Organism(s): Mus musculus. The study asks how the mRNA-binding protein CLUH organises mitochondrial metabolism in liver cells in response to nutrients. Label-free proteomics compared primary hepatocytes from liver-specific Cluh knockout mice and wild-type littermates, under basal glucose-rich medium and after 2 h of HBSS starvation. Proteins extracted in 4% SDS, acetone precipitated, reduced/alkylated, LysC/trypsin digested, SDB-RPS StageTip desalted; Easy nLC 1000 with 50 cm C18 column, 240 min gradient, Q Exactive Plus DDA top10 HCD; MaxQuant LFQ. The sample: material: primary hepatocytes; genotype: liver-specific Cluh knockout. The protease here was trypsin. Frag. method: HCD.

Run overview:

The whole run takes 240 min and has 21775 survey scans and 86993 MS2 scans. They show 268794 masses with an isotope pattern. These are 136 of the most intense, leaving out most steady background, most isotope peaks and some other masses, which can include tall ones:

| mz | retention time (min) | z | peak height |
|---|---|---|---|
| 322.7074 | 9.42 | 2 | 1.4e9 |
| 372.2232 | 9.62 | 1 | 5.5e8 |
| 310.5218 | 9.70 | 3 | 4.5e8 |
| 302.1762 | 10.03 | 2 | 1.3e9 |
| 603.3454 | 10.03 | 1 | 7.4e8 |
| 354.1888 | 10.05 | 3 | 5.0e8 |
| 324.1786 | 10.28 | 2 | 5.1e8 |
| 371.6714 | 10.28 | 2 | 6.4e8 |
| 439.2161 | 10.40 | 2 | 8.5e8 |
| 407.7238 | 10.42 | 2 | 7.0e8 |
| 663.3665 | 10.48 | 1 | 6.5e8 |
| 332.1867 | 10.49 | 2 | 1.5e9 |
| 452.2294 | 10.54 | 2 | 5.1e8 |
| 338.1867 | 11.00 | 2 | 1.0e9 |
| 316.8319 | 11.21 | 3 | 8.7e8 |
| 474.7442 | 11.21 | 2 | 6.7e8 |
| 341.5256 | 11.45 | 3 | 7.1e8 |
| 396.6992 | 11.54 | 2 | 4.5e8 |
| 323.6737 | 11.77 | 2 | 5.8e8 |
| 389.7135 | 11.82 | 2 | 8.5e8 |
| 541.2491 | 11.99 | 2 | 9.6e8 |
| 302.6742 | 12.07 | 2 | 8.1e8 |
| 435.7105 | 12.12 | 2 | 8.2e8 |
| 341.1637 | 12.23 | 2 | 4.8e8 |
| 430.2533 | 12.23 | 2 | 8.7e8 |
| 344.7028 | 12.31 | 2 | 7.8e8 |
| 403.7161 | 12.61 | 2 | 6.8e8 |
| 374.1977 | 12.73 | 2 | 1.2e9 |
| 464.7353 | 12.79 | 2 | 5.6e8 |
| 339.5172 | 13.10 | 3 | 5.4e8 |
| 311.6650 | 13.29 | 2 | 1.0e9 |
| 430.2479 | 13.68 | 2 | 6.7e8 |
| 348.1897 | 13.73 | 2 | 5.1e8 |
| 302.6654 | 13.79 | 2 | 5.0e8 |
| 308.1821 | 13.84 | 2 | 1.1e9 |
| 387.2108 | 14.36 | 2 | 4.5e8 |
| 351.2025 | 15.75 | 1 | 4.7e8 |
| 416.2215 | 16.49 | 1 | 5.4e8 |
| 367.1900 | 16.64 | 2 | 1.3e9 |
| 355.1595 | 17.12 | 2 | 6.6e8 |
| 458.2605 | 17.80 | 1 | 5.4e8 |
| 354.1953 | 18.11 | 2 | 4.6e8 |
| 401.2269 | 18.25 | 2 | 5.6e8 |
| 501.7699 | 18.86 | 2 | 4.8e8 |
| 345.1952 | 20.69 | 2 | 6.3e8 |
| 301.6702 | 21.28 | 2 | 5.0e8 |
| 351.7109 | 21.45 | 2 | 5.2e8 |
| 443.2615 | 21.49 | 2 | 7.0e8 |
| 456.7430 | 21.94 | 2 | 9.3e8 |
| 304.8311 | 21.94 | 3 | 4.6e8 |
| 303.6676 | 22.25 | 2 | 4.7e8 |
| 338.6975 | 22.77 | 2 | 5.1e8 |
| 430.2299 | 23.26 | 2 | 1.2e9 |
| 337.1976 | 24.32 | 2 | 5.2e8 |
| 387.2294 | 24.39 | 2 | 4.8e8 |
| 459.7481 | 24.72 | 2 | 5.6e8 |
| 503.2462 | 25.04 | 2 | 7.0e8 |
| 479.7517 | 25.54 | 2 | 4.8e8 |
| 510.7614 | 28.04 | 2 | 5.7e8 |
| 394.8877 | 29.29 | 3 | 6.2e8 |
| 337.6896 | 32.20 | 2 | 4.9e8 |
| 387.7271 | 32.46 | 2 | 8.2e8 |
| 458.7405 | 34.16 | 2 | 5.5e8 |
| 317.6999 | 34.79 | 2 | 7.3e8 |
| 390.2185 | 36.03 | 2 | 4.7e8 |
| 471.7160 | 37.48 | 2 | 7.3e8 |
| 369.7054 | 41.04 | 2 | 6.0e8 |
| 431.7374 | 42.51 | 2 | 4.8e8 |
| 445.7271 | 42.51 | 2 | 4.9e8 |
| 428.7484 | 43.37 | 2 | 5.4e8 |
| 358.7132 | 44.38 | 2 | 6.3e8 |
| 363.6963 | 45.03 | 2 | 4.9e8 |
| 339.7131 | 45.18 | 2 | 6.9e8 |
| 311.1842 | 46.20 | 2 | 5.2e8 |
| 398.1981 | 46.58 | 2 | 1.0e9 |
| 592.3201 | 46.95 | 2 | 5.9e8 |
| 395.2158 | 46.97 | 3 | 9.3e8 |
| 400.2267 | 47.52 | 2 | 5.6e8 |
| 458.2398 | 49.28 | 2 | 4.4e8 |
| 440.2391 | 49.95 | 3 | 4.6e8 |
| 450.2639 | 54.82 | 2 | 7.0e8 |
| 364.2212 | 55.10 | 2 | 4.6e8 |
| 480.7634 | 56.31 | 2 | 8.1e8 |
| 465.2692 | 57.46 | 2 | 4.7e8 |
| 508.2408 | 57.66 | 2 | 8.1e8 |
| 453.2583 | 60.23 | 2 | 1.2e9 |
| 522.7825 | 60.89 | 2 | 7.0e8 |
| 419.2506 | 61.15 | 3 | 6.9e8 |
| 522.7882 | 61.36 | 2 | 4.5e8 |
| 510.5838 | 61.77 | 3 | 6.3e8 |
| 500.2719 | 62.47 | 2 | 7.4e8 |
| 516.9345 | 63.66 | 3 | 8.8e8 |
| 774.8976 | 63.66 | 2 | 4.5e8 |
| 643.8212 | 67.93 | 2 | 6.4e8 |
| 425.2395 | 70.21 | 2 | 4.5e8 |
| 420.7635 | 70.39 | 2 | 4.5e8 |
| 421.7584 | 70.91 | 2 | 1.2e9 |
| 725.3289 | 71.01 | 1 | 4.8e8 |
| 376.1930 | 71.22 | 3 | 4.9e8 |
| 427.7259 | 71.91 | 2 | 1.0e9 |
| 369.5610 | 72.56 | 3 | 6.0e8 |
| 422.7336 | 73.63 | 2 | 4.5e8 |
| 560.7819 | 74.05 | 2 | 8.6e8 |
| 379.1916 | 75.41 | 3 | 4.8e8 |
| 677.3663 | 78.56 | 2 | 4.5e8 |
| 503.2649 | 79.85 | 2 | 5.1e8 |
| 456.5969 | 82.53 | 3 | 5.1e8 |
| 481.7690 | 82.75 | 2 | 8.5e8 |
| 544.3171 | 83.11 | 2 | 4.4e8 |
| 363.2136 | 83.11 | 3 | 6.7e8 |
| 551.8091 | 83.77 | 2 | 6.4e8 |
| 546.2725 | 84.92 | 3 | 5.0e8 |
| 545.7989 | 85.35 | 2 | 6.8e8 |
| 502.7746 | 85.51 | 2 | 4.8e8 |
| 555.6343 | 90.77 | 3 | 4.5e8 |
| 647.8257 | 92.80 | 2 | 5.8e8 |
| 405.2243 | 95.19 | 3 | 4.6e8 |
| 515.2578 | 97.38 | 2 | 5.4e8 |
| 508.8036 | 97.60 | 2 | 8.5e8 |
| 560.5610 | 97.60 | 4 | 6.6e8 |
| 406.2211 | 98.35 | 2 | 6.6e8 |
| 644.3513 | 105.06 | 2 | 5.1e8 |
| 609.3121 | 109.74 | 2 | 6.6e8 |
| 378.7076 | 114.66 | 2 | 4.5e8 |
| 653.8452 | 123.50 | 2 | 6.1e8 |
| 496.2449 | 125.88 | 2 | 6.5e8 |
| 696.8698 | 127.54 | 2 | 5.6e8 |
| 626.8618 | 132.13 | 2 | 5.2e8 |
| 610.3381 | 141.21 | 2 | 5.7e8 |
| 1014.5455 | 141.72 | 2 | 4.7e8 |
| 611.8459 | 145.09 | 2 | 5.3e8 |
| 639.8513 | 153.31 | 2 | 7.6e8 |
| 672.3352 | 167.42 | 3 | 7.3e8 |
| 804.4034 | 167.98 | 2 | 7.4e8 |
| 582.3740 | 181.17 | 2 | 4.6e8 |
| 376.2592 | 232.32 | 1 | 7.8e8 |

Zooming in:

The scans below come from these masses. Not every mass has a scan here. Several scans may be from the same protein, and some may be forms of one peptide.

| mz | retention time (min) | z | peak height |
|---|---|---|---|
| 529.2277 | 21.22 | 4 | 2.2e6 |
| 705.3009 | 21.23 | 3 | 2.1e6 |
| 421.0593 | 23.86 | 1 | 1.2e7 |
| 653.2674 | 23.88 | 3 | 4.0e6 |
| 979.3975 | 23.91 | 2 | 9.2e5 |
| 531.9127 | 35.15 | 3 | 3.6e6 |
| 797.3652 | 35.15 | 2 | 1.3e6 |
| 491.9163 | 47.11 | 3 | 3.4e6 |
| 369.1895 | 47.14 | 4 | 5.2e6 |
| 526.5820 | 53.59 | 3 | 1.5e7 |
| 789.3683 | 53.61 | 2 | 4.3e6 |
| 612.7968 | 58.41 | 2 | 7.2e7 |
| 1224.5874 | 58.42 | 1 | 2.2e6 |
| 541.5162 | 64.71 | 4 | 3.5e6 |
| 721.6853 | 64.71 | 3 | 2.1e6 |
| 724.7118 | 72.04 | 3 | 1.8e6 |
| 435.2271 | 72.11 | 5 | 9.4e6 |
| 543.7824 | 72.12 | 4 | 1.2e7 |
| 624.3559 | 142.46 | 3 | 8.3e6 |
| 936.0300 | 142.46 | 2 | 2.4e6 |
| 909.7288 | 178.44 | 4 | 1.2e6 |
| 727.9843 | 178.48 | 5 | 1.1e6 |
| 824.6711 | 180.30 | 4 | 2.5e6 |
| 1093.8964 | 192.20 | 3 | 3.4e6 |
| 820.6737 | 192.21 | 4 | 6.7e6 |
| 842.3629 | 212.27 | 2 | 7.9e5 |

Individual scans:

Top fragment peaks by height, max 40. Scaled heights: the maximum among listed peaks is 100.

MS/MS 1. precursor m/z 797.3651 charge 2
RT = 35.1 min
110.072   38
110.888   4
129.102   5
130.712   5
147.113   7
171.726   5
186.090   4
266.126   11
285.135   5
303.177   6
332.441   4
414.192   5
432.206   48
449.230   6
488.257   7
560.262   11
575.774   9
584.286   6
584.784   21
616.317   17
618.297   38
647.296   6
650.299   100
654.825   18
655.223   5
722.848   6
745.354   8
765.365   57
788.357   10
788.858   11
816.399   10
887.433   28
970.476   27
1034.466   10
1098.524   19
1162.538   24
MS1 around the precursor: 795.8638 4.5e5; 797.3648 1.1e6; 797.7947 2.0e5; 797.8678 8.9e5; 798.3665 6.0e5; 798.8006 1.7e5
Identified fragments:
- Imm-H, 110.072
- internal-HQ, 266.126
- internal-FH, 285.135
- y3, 303.177
- b3-H2O, 414.192
- b3, 432.206
- y5, 488.257
- b4, 560.262
- y6, 616.317
- y12-CH4SO²⁺, 618.297
- y12²⁺, 650.299
- y7, 745.354
- precursor-CH4SO²⁺, 765.365
- precursor-H2O²⁺, 788.357
- precursor-NH3²⁺, 788.858
- y8, 816.399
- y9, 887.433
- y10-CH4SO, 970.476
- y10, 1034.466
- y11-CH4SO, 1098.524
- y11, 1162.538
Sequence: FFHQM[Oxidation]AAEQGQAGR
Estimated confidence: 0.99

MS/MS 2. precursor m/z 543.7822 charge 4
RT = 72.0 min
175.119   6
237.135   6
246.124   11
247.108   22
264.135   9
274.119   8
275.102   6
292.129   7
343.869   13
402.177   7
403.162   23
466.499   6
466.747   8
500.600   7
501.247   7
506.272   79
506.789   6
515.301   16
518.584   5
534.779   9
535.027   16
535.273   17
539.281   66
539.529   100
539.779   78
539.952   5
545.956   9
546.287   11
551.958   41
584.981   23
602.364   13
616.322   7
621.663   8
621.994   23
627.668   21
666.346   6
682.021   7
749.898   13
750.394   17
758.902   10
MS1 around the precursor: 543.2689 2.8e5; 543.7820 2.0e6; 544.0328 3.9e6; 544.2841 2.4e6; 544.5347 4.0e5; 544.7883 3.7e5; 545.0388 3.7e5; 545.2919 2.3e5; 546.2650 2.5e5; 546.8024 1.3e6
Identified fragments:
- y1, 175.119
- internal-VH, 237.135
- a2, 264.135
- b2-H2O, 274.119
- b2-NH3, 275.102
- b2, 292.129
- y9³⁺, 343.869
- b3-H2O, 402.177
- b3-NH3, 403.162
- b4-H2O, 501.247
- y14³⁺, 506.272
- y9-NH3²⁺, 506.789
- y9²⁺, 515.301
- precursor-H2O⁴⁺, 539.281
- precursor-NH3⁴⁺, 539.529
- precursor-NH3⁴⁺ 13C, 539.779
- y15³⁺, 551.958
- y16³⁺, 584.981
- y6, 602.364
- y17³⁺, 627.668
- y12-NH3²⁺, 666.346
- y18³⁺, 682.021
- y14-H2O²⁺, 749.898
- y14-NH3²⁺, 750.394
- y14²⁺, 758.902
Sequence: QYQVHPAFGDRRDGVISAR
Estimated confidence: 0.90

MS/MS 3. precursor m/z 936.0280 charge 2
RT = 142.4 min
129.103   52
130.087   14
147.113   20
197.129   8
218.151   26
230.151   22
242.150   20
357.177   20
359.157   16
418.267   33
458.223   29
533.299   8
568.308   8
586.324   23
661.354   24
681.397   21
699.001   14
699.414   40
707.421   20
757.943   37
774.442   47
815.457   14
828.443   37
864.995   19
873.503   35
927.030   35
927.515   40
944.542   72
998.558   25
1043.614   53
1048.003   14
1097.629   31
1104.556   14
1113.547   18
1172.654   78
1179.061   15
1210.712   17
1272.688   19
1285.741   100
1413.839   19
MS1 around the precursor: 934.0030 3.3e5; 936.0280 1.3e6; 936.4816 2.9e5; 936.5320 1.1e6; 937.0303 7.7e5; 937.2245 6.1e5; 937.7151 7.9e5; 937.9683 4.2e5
Identified fragments:
- y1-H2O, 129.103
- y1-NH3, 130.087
- y1, 147.113
- y2, 218.151
- internal-TK, 230.151
- b3, 242.150
- b4, 357.177
- y4, 418.267
- b5, 458.223
- y5, 533.299
- b6-H2O, 568.308
- b6, 586.324
- y6, 661.354
- b7-H2O, 681.397
- b7, 699.414
- y13²⁺, 707.421
- y14²⁺, 757.943
- y7, 774.442
- y15²⁺, 815.457
- b8, 828.443
- y16²⁺, 864.995
- y8, 873.503
- precursor-H2O²⁺, 927.030
- b9, 927.515
- y9, 944.542
- b10, 998.558
- y10, 1043.614
- b11, 1097.629
- y11, 1172.654
- b12, 1210.712
- y12, 1285.741
- y13, 1413.839
Sequence: AAVDTKLEVAVLQDSIAK
Estimated confidence: 0.99

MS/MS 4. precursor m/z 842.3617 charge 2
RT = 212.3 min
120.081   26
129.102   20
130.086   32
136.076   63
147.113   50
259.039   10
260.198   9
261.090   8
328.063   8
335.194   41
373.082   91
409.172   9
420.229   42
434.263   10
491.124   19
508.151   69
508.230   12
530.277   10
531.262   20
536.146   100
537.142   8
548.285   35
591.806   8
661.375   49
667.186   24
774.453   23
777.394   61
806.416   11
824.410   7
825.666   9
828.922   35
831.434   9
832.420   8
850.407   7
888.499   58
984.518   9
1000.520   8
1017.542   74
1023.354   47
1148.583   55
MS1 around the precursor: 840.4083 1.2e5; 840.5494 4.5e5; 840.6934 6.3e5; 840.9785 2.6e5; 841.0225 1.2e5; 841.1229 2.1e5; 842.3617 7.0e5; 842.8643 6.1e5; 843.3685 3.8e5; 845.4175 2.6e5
Identified fragments:
- y1-H2O, 129.102
- y1-NH3, 130.086
- Imm-Y, 136.076
- y1, 147.113
- b2, 259.039
- y2, 260.198
- internal-ME, 261.090
- b3, 373.082
- y3, 420.229
- a4, 508.151
- y4-H2O, 530.277
- y4-NH3, 531.262
- b4, 536.146
- y4, 548.285
- y5, 661.375
- b5, 667.186
- y6, 774.453
- y7, 888.499
- y8-NH3, 1000.520
- y8, 1017.542
- b8, 1023.354
- y9, 1148.583
Sequence: C[Pyro-carbamidomethyl]DNYMENLLQC[Carbamidomethyl]IK
Estimated confidence: 0.75
Other contenders: another sequence or form 0.25

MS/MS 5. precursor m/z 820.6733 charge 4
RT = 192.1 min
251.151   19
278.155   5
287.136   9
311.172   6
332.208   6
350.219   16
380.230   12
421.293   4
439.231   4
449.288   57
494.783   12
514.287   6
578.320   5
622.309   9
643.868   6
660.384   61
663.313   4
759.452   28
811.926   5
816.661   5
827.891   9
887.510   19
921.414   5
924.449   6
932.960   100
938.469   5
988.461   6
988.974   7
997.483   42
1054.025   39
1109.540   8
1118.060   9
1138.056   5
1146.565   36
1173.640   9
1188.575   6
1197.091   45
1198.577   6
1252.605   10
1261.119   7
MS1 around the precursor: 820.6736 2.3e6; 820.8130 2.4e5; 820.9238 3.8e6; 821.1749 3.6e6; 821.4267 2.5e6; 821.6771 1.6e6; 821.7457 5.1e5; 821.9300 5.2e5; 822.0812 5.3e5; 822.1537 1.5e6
Identified fragments:
- b2, 251.151
- y2, 278.155
- internal-QTG, 287.136
- internal-VPN, 311.172
- b3-H2O, 332.208
- b3, 350.219
- b7²⁺, 380.230
- a4, 421.293
- internal-PNVQ, 439.231
- b4, 449.288
- b9²⁺, 494.783
- b10-H2O²⁺, 514.287
- b11-H2O²⁺, 578.320
- y15³⁺, 622.309
- b12²⁺, 643.868
- b6, 660.384
- y5, 663.313
- b7, 759.452
- y13²⁺, 827.891
- b8, 887.510
- y15-NH3²⁺, 924.449
- y15²⁺, 932.960
- y16-NH3²⁺, 988.974
- y16²⁺, 997.483
- y17²⁺, 1054.025
- y18-NH3²⁺, 1109.540
- y18²⁺, 1118.060
- y19-NH3²⁺, 1138.056
- y19²⁺, 1146.565
- b11, 1173.640
- y20-NH3²⁺, 1188.575
- y20²⁺, 1197.091
- y21-NH3²⁺, 1252.605
- y21²⁺, 1261.119
Sequence: HLVVPNVQTGQLEPLLSRFTEEEEQQMK
Estimated confidence: 0.99

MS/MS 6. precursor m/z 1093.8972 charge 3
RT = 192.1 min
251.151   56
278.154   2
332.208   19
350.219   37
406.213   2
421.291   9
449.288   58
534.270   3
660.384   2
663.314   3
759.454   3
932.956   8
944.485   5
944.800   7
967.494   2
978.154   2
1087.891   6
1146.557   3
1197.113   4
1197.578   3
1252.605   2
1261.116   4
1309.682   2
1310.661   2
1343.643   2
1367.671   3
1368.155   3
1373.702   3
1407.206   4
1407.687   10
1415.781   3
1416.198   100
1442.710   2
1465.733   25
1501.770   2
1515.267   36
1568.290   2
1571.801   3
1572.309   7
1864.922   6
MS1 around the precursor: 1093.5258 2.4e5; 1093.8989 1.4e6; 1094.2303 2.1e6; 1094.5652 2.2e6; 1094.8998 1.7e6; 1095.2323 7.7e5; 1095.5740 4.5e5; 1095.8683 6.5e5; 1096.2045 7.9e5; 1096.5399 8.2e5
Same neutral mass as scan 5, in a different charge state and at about the same time. Recurring here: that scan's b4, b6, b7, y2, y5, y15²⁺, y19²⁺ and y21²⁺.
Identified fragments:
- b2, 251.151
- y2, 278.154
- b3-H2O, 332.208
- b3, 350.219
- y3, 406.213
- a4, 421.291
- b4, 449.288
- y4, 534.270
- b6, 660.384
- y5, 663.314
- b7, 759.454
- y15²⁺, 932.956
- precursor-H2O³⁺, 1087.891
- y19²⁺, 1146.557
- y21-NH3²⁺, 1252.605
- y21²⁺, 1261.116
- y22²⁺, 1310.661
- y23²⁺, 1367.671
- b24²⁺, 1373.702
- y24-H2O²⁺, 1407.206
- y24-NH3²⁺, 1407.687
- y24²⁺, 1416.198
- y25²⁺, 1465.733
- b26²⁺, 1501.770
- y26²⁺, 1515.267
- y27²⁺, 1571.801
- y27²⁺ 13C, 1572.309
- y15, 1864.922
Sequence: HLVVPNVQTGQLEPLLSRFTEEEEQQMK
Estimated confidence: 0.90

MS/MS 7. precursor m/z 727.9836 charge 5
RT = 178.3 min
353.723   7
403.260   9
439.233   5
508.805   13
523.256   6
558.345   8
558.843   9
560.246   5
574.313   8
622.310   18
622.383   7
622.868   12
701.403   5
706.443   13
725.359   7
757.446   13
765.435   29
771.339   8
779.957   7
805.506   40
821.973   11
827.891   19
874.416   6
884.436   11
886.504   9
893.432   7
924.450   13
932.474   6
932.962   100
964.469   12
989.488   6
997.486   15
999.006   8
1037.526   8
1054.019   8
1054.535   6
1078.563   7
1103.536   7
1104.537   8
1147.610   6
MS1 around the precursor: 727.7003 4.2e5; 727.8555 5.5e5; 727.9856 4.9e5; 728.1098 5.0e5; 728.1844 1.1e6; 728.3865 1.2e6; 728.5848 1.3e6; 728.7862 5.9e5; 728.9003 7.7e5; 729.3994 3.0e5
Against scan 6, this peptide measures about 356.21 Da heavier. Shared peaks include that scan's y15²⁺. Shifted by that mass: scan 6's b3 to 706.443 (b6 here), b4 to 805.506 (b7 here).
Identified fragments:
- b6²⁺, 353.723
- b7²⁺, 403.260
- internal-PNVQ, 439.233
- b9²⁺, 508.805
- b10²⁺, 558.345
- b10²⁺ 13C, 558.843
- y15³⁺, 622.310
- b13²⁺, 701.403
- b6, 706.443
- b14²⁺, 765.435
- b7, 805.506
- b15²⁺, 821.973
- y13²⁺, 827.891
- y14²⁺, 884.436
- b16²⁺, 886.504
- y15-NH3²⁺, 924.450
- y15²⁺, 932.962
- y16²⁺, 997.486
- y17²⁺, 1054.019
Sequence: LSRHLVVPNVQTGQLEPLLSRFTEEEEQQMK
Estimated confidence: 0.90

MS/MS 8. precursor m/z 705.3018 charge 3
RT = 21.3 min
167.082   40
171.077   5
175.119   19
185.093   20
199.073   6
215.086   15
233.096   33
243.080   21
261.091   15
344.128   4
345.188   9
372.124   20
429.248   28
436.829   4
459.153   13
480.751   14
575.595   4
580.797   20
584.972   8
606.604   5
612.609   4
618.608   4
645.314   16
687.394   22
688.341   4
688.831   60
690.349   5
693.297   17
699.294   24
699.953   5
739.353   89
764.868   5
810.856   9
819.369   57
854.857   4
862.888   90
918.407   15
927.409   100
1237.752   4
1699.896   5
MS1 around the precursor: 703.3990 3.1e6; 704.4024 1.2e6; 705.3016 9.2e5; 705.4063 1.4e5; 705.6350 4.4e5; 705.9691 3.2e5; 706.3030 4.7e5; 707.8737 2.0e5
Identified fragments:
- y1, 175.119
- a2, 233.096
- b2-H2O, 243.080
- b2, 261.091
- y7²⁺, 345.188
- b3-H2O, 372.124
- b4-H2O, 459.153
- y9²⁺, 480.751
- y16³⁺, 575.595
- y11²⁺, 580.797
- y17³⁺, 618.608
- y12²⁺, 645.314
- y13²⁺, 688.831
- precursor-H2O³⁺, 699.294
- y14²⁺, 739.353
- y15-NH3²⁺, 810.856
- y15²⁺, 819.369
- y16²⁺, 862.888
- y17-H2O²⁺, 918.407
- y17²⁺, 927.409
Sequence: EMESC[Carbamidomethyl]TSEAERDGSGANKR
Estimated confidence: 0.99

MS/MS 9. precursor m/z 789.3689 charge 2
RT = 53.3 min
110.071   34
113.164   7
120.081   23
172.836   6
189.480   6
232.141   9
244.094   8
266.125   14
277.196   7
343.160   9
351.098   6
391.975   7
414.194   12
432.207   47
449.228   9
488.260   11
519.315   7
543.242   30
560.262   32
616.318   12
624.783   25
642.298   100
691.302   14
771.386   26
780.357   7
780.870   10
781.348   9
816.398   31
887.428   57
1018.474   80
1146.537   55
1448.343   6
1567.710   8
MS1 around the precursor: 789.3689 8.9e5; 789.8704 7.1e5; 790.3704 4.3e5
Compared with scan 1, this peptide measures about 15.99 Da lighter. Shared peaks include scan 1's b3, b4, y5, y6, y8 and y9. Moved by the same mass, divided by the ion's charge: that scan's y10 to 1018.474, y11 to 1146.537, y12²⁺ to 642.298.
Identified fragments:
- Imm-H, 110.071
- Imm-F, 120.081
- y2, 232.141
- internal-HQ, 266.125
- b3-H2O, 414.194
- b3, 432.207
- y5, 488.260
- b4-NH3, 543.242
- b4, 560.262
- y6, 616.318
- y12²⁺, 642.298
- b5, 691.302
- precursor-H2O²⁺, 780.357
- y8, 816.398
- y9, 887.428
- y10, 1018.474
- y11, 1146.537
Sequence: FFHQMAAEQGQAGR
Estimated confidence: 0.99

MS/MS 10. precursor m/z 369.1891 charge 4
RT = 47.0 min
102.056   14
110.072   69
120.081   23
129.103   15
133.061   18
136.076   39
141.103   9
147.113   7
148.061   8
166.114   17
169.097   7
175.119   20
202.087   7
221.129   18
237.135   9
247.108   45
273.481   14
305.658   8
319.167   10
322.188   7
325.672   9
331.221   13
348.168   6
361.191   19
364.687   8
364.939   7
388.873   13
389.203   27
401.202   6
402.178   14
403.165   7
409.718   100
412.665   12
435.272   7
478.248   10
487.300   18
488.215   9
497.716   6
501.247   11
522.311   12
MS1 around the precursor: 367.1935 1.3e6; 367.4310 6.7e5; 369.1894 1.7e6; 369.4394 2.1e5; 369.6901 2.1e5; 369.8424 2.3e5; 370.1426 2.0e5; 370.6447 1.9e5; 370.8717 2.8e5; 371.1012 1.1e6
Against scan 2, this peptide measures about 698.37 Da lighter. The peaks in common include that scan's y1. Shifted by that mass, divided by the ion's charge: that scan's y9²⁺ to 166.114 (y2²⁺ here), y14²⁺ to 409.718 (y7²⁺ here), y14³⁺ to 273.481 (y7³⁺ here), y15³⁺ to 319.167 (y8³⁺ here).
Identified fragments:
- Imm-H, 110.072
- Imm-F, 120.081
- Imm-Y, 136.076
- internal-PA-CO, 141.103
- y2²⁺, 166.114
- internal-PA, 169.097
- y1, 175.119
- internal-VH, 237.135
- y7³⁺, 273.481
- y8³⁺, 319.167
- y5²⁺, 325.672
- y2, 331.221
- y6²⁺, 361.191
- precursor-H2O⁴⁺, 364.687
- precursor-H2O⁴⁺ 13C, 364.939
- y7-NH3²⁺, 401.202
- b3-H2O, 402.178
- b3-NH3, 403.165
- y7²⁺, 409.718
- y8²⁺, 478.248
- internal-PAFGD, 488.215
- b4-H2O, 501.247
Sequence: QYQVHPAFGDRR
Estimated confidence: 0.99

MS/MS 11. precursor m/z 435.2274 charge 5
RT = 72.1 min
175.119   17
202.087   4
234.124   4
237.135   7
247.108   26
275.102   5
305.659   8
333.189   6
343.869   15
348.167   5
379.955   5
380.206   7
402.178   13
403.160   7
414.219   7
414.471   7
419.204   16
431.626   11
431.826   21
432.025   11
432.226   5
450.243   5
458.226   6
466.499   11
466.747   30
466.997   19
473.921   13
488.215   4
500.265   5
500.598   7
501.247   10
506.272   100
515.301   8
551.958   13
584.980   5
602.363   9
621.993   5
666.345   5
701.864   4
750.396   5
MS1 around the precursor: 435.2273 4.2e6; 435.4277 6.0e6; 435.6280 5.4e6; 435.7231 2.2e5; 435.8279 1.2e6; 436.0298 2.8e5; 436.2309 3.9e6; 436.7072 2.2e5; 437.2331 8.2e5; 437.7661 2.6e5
Same neutral mass as scan 2, in a different charge state and at about the same time. Shared peaks include that scan's y1, y6, y9²⁺, y9³⁺, y14³⁺, y15³⁺ and y16³⁺.
Identified fragments:
- y1, 175.119
- internal-VH, 237.135
- b2-NH3, 275.102
- y3, 333.189
- y9³⁺, 343.869
- b3-H2O, 402.178
- b3-NH3, 403.160
- precursor-H2O⁵⁺, 431.626
- precursor-NH3⁵⁺, 431.826
- precursor-NH3⁵⁺ 13C, 432.025
- precursor-NH3⁵⁺ 13C2, 432.226
- y12³⁺, 450.243
- y13³⁺, 473.921
- internal-PAFGD, 488.215
- b4-H2O, 501.247
- y14³⁺, 506.272
- y9²⁺, 515.301
- y15³⁺, 551.958
- y16³⁺, 584.980
- y6, 602.363
- y12-NH3²⁺, 666.345
- y13-NH3²⁺, 701.864
- y14-NH3²⁺, 750.396
Sequence: QYQVHPAFGDRRDGVISAR
Estimated confidence: 0.99

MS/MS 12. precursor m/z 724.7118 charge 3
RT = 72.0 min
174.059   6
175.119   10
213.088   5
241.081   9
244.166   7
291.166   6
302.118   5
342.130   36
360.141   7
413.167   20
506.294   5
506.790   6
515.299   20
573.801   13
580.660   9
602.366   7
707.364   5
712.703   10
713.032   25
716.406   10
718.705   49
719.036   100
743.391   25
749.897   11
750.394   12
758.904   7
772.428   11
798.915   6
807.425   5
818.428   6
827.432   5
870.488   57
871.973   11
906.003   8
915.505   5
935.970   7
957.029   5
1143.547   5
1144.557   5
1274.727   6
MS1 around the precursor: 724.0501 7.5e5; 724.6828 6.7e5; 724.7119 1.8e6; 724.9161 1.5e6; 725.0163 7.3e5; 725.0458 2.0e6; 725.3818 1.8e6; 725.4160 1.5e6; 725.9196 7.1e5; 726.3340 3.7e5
The same neutral mass as scan 11, at another charge and at about the same time. Shared peaks include that scan's y1, y6 and y9²⁺.
Identified fragments:
- y1, 175.119
- y9-H2O²⁺, 506.294
- y9-NH3²⁺, 506.790
- y9²⁺, 515.299
- y6, 602.366
- precursor-H2O³⁺, 718.705
- precursor-NH3³⁺, 719.036
- y14-H2O²⁺, 749.897
- y14-NH3²⁺, 750.394
- y14²⁺, 758.904
- y15-H2O²⁺, 818.428
- y15²⁺, 827.432
Sequence: QYQVHPAFGDRRDGVISAR
Estimated confidence: 0.90

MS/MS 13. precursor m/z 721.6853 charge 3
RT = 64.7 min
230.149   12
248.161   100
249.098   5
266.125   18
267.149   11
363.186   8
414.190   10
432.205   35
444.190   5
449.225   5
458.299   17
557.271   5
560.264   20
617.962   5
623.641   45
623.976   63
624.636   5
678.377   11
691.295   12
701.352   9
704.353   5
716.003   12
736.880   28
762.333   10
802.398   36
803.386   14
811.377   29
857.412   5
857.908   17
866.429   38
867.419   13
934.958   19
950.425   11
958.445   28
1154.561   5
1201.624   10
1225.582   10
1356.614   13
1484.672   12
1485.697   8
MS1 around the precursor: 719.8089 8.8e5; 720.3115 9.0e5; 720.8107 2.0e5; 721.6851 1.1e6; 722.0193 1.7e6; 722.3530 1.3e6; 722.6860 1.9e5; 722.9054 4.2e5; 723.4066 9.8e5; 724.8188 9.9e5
Relative to scan 9, the neutral mass is about 585.31 Da heavier. Recurring here: scan 9's b3, b4 and b5. Moved by the same mass, divided by the ion's charge: scan 9's y6 to 1201.624 (y12 here), y12²⁺ to 934.958 (y18²⁺ here).
Identified fragments:
- y2-H2O, 230.149
- y2, 248.161
- internal-HQ, 266.125
- y5²⁺, 267.149
- y3, 363.186
- b3-H2O, 414.190
- b3, 432.205
- b4, 560.264
- y18³⁺, 623.641
- y18³⁺ 13C, 623.976
- b5, 691.295
- y14²⁺, 701.352
- precursor-NH3³⁺, 716.003
- y15²⁺, 736.880
- b6, 762.333
- y16²⁺, 802.398
- y17-H2O²⁺, 857.412
- y17-NH3²⁺, 857.908
- y17²⁺, 866.429
- y18²⁺, 934.958
- b18²⁺, 958.445
- y12, 1201.624
Sequence: FFHQMAAEQGQAGRAAVDTK
Estimated confidence: 0.90

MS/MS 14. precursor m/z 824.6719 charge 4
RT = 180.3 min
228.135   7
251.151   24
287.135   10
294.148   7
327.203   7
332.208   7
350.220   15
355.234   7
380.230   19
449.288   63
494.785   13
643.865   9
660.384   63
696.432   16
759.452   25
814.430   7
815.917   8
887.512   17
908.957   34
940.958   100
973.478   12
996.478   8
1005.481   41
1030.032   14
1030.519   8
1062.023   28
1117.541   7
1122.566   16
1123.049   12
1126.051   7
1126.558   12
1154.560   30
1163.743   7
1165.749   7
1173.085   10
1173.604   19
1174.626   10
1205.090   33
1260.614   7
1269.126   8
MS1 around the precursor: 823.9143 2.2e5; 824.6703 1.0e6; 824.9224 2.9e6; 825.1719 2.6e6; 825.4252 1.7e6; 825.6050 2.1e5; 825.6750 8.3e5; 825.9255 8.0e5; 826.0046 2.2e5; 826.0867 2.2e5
Against scan 6, the neutral mass is about 15.99 Da heavier. The peaks in common include scan 6's b2, b3, b4, b6 and b7. Moved by the same mass, divided by the ion's charge: that scan's y2 to 294.148, y15²⁺ to 940.958, y19²⁺ to 1154.560, y21²⁺ to 1269.126.
Identified fragments:
- internal-VQ, 228.135
- b2, 251.151
- internal-QTG, 287.135
- y2, 294.148
- b3-H2O, 332.208
- b3, 350.220
- b7²⁺, 380.230
- b4, 449.288
- b9²⁺, 494.785
- b12²⁺, 643.865
- b6, 660.384
- b7, 759.452
- b8, 887.512
- y15-CH4SO²⁺, 908.957
- y15²⁺, 940.958
- y16-CH4SO²⁺, 973.478
- y16-H2O²⁺, 996.478
- y16²⁺, 1005.481
- y17²⁺, 1062.023
- y18-NH3²⁺, 1117.541
- y19-CH4SO²⁺, 1122.566
- y18²⁺, 1126.051
- y18²⁺ 13C, 1126.558
- y19²⁺, 1154.560
- y20-CH4SO²⁺, 1173.085
- y20²⁺, 1205.090
- y21-NH3²⁺, 1260.614
- y21²⁺, 1269.126
Sequence: HLVVPNVQTGQLEPLLSRFTEEEEQQM[Oxidation]K
Estimated confidence: 0.90

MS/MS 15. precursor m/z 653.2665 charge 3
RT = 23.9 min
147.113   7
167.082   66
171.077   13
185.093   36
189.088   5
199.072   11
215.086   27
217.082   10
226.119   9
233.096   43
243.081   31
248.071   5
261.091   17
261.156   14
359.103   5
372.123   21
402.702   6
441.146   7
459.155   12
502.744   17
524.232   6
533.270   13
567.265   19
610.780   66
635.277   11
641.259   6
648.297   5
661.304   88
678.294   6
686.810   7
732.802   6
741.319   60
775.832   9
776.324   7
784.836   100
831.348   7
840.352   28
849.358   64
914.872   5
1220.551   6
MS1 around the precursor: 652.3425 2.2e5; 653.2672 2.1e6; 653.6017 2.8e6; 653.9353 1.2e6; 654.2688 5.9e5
Compared with scan 8, the neutral mass is about 156.11 Da lighter. The peaks in common include scan 8's b2. Moved by the same mass, divided by the ion's charge: that scan's y9²⁺ to 402.702 (y8²⁺ here), y11²⁺ to 502.744 (y10²⁺ here), y12²⁺ to 567.265 (y11²⁺ here), y13²⁺ to 610.780 (y12²⁺ here), y14²⁺ to 661.304 (y13²⁺ here).
Identified fragments:
- y1, 147.113
- internal-TS-H2O, 171.077
- internal-TS, 189.088
- internal-ES-H2O, 199.072
- internal-ES, 217.082
- a2, 233.096
- b2-H2O, 243.081
- internal-SC[Carbamidomethyl], 248.071
- b2, 261.091
- y2, 261.156
- b3-H2O, 372.123
- y8²⁺, 402.702
- b4-H2O, 459.155
- y10²⁺, 502.744
- y6, 533.270
- y11²⁺, 567.265
- y12²⁺, 610.780
- y7, 648.297
- y13²⁺, 661.304
- y14-NH3²⁺, 732.802
- y14²⁺, 741.319
- y15-H2O²⁺, 775.832
- y15-NH3²⁺, 776.324
- y15²⁺, 784.836
- y16-H2O²⁺, 840.352
- y16²⁺, 849.358
- y17²⁺, 914.872
- y12, 1220.551
Sequence: EMESC[Carbamidomethyl]TSEAERDGSGANK
Estimated confidence: 0.99

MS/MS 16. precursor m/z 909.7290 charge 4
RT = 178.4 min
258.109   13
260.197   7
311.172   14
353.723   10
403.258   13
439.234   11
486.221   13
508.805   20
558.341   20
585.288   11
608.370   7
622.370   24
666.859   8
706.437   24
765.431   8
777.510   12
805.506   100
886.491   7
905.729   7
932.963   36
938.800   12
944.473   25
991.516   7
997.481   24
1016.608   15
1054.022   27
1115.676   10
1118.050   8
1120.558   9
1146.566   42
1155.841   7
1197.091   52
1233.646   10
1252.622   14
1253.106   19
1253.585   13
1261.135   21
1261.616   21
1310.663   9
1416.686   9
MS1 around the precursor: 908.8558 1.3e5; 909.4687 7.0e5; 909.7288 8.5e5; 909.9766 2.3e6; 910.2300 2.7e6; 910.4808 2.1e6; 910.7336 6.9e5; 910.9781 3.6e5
The same neutral mass as scan 7, at another charge and at about the same time. Shared peaks include scan 7's b7²⁺, b9²⁺, b10²⁺, b14²⁺, b16²⁺, y15²⁺, y16²⁺ and y17²⁺.
Identified fragments:
- internal-EQ, 258.109
- internal-VPN, 311.172
- b6²⁺, 353.723
- b7²⁺, 403.258
- internal-PNVQ, 439.234
- b9²⁺, 508.805
- b10²⁺, 558.341
- b11²⁺, 622.370
- b6, 706.437
- b14²⁺, 765.431
- a7, 777.510
- b7, 805.506
- b16²⁺, 886.491
- y15²⁺, 932.963
- y24³⁺, 944.473
- y16²⁺, 997.481
- b9, 1016.608
- y17²⁺, 1054.022
- b10, 1115.676
- y18²⁺, 1118.050
- y19²⁺, 1146.566
- y20²⁺, 1197.091
- y21-NH3²⁺, 1252.622
- y21²⁺, 1261.135
- y22²⁺, 1310.663
Sequence: LSRHLVVPNVQTGQLEPLLSRFTEEEEQQMK
Estimated confidence: 0.90

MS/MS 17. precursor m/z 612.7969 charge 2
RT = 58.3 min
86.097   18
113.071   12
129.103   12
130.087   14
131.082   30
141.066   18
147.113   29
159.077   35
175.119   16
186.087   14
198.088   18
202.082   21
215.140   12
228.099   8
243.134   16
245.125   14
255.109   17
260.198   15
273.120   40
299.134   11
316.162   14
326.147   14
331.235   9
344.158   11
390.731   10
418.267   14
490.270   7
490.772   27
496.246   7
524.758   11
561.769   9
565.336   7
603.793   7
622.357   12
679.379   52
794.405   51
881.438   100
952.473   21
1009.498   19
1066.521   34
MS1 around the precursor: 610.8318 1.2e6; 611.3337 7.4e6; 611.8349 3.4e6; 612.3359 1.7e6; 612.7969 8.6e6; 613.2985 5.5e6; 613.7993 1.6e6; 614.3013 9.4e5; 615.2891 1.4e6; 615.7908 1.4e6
Identified fragments:
- Imm-L/I, 86.097
- y1-H2O, 129.103
- y1-NH3, 130.087
- a2, 131.082
- b2-H2O, 141.066
- y1, 147.113
- b2, 159.077
- internal-GGA, 186.087
- b3-H2O, 198.088
- internal-SGG, 202.082
- a4, 245.125
- b4-H2O, 255.109
- y2, 260.198
- b4, 273.120
- a5, 316.162
- b5-H2O, 326.147
- y3, 331.235
- b5, 344.158
- y4, 418.267
- y11-H2O²⁺, 496.246
- y12-H2O²⁺, 524.758
- y5, 565.336
- precursor-H2O²⁺, 603.793
- y6, 622.357
- y7, 679.379
- y8, 794.405
- y9, 881.438
- y10, 952.473
- y11, 1009.498
- y12, 1066.521
Sequence: ASGGASDGGFSAIK
Estimated confidence: 0.99

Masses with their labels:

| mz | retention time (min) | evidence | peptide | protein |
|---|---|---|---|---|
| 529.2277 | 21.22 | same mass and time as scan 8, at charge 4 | EMESC[Carbamidomethyl]TSEAERDGSGANKR | Prodh |
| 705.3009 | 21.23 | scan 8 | EMESC[Carbamidomethyl]TSEAERDGSGANKR | Prodh |
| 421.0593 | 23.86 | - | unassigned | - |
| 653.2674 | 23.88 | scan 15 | EMESC[Carbamidomethyl]TSEAERDGSGANK | Prodh |
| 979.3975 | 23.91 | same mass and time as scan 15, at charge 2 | EMESC[Carbamidomethyl]TSEAERDGSGANK | Prodh |
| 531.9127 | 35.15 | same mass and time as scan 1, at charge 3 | FFHQM[Oxidation]AAEQGQAGR | Prodh |
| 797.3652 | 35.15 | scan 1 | FFHQM[Oxidation]AAEQGQAGR | Prodh |
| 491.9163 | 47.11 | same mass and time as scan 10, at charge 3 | QYQVHPAFGDRR | Prodh |
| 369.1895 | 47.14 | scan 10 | QYQVHPAFGDRR | Prodh |
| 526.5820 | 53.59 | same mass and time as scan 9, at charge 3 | FFHQMAAEQGQAGR | Prodh |
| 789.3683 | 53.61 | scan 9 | FFHQMAAEQGQAGR | Prodh |
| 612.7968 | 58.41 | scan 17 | ASGGASDGGFSAIK | Prodh |
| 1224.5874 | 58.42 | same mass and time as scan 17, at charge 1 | ASGGASDGGFSAIK | Prodh |
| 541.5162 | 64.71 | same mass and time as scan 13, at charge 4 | FFHQMAAEQGQAGRAAVDTK | Prodh |
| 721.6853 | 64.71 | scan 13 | FFHQMAAEQGQAGRAAVDTK | Prodh |
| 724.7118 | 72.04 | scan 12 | QYQVHPAFGDRRDGVISAR | Prodh |
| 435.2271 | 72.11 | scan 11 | QYQVHPAFGDRRDGVISAR | Prodh |
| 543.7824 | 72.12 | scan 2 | QYQVHPAFGDRRDGVISAR | Prodh |
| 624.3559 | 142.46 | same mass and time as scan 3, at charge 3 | AAVDTKLEVAVLQDSIAK | Prodh |
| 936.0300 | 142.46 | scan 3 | AAVDTKLEVAVLQDSIAK | Prodh |
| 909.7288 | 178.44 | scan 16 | LSRHLVVPNVQTGQLEPLLSRFTEEEEQQMK | Prodh |
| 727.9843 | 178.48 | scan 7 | LSRHLVVPNVQTGQLEPLLSRFTEEEEQQMK | Prodh |
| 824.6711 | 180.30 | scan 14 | HLVVPNVQTGQLEPLLSRFTEEEEQQM[Oxidation]K | Prodh |
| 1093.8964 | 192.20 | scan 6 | HLVVPNVQTGQLEPLLSRFTEEEEQQMK | Prodh |
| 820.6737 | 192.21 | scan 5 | HLVVPNVQTGQLEPLLSRFTEEEEQQMK | Prodh |
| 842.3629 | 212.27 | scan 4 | C[Pyro-carbamidomethyl]DNYMENLLQC[Carbamidomethyl]IK (uncertain) | Prodh, if the peptide is right |

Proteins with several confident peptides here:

- Scans 1, 2, 3, 5, 6, 7, 8, 9, 10, 11, 12, 13, 14, 15, 16 and 17: 10 peptides of Proline dehydrogenase 1, mitochondrial (Prodh, Q9WU79). These scans cover residues 158-176, 179-197, 220-233, 256-287 and 326-356 of its 599 residues. Scan 4 may belong here too.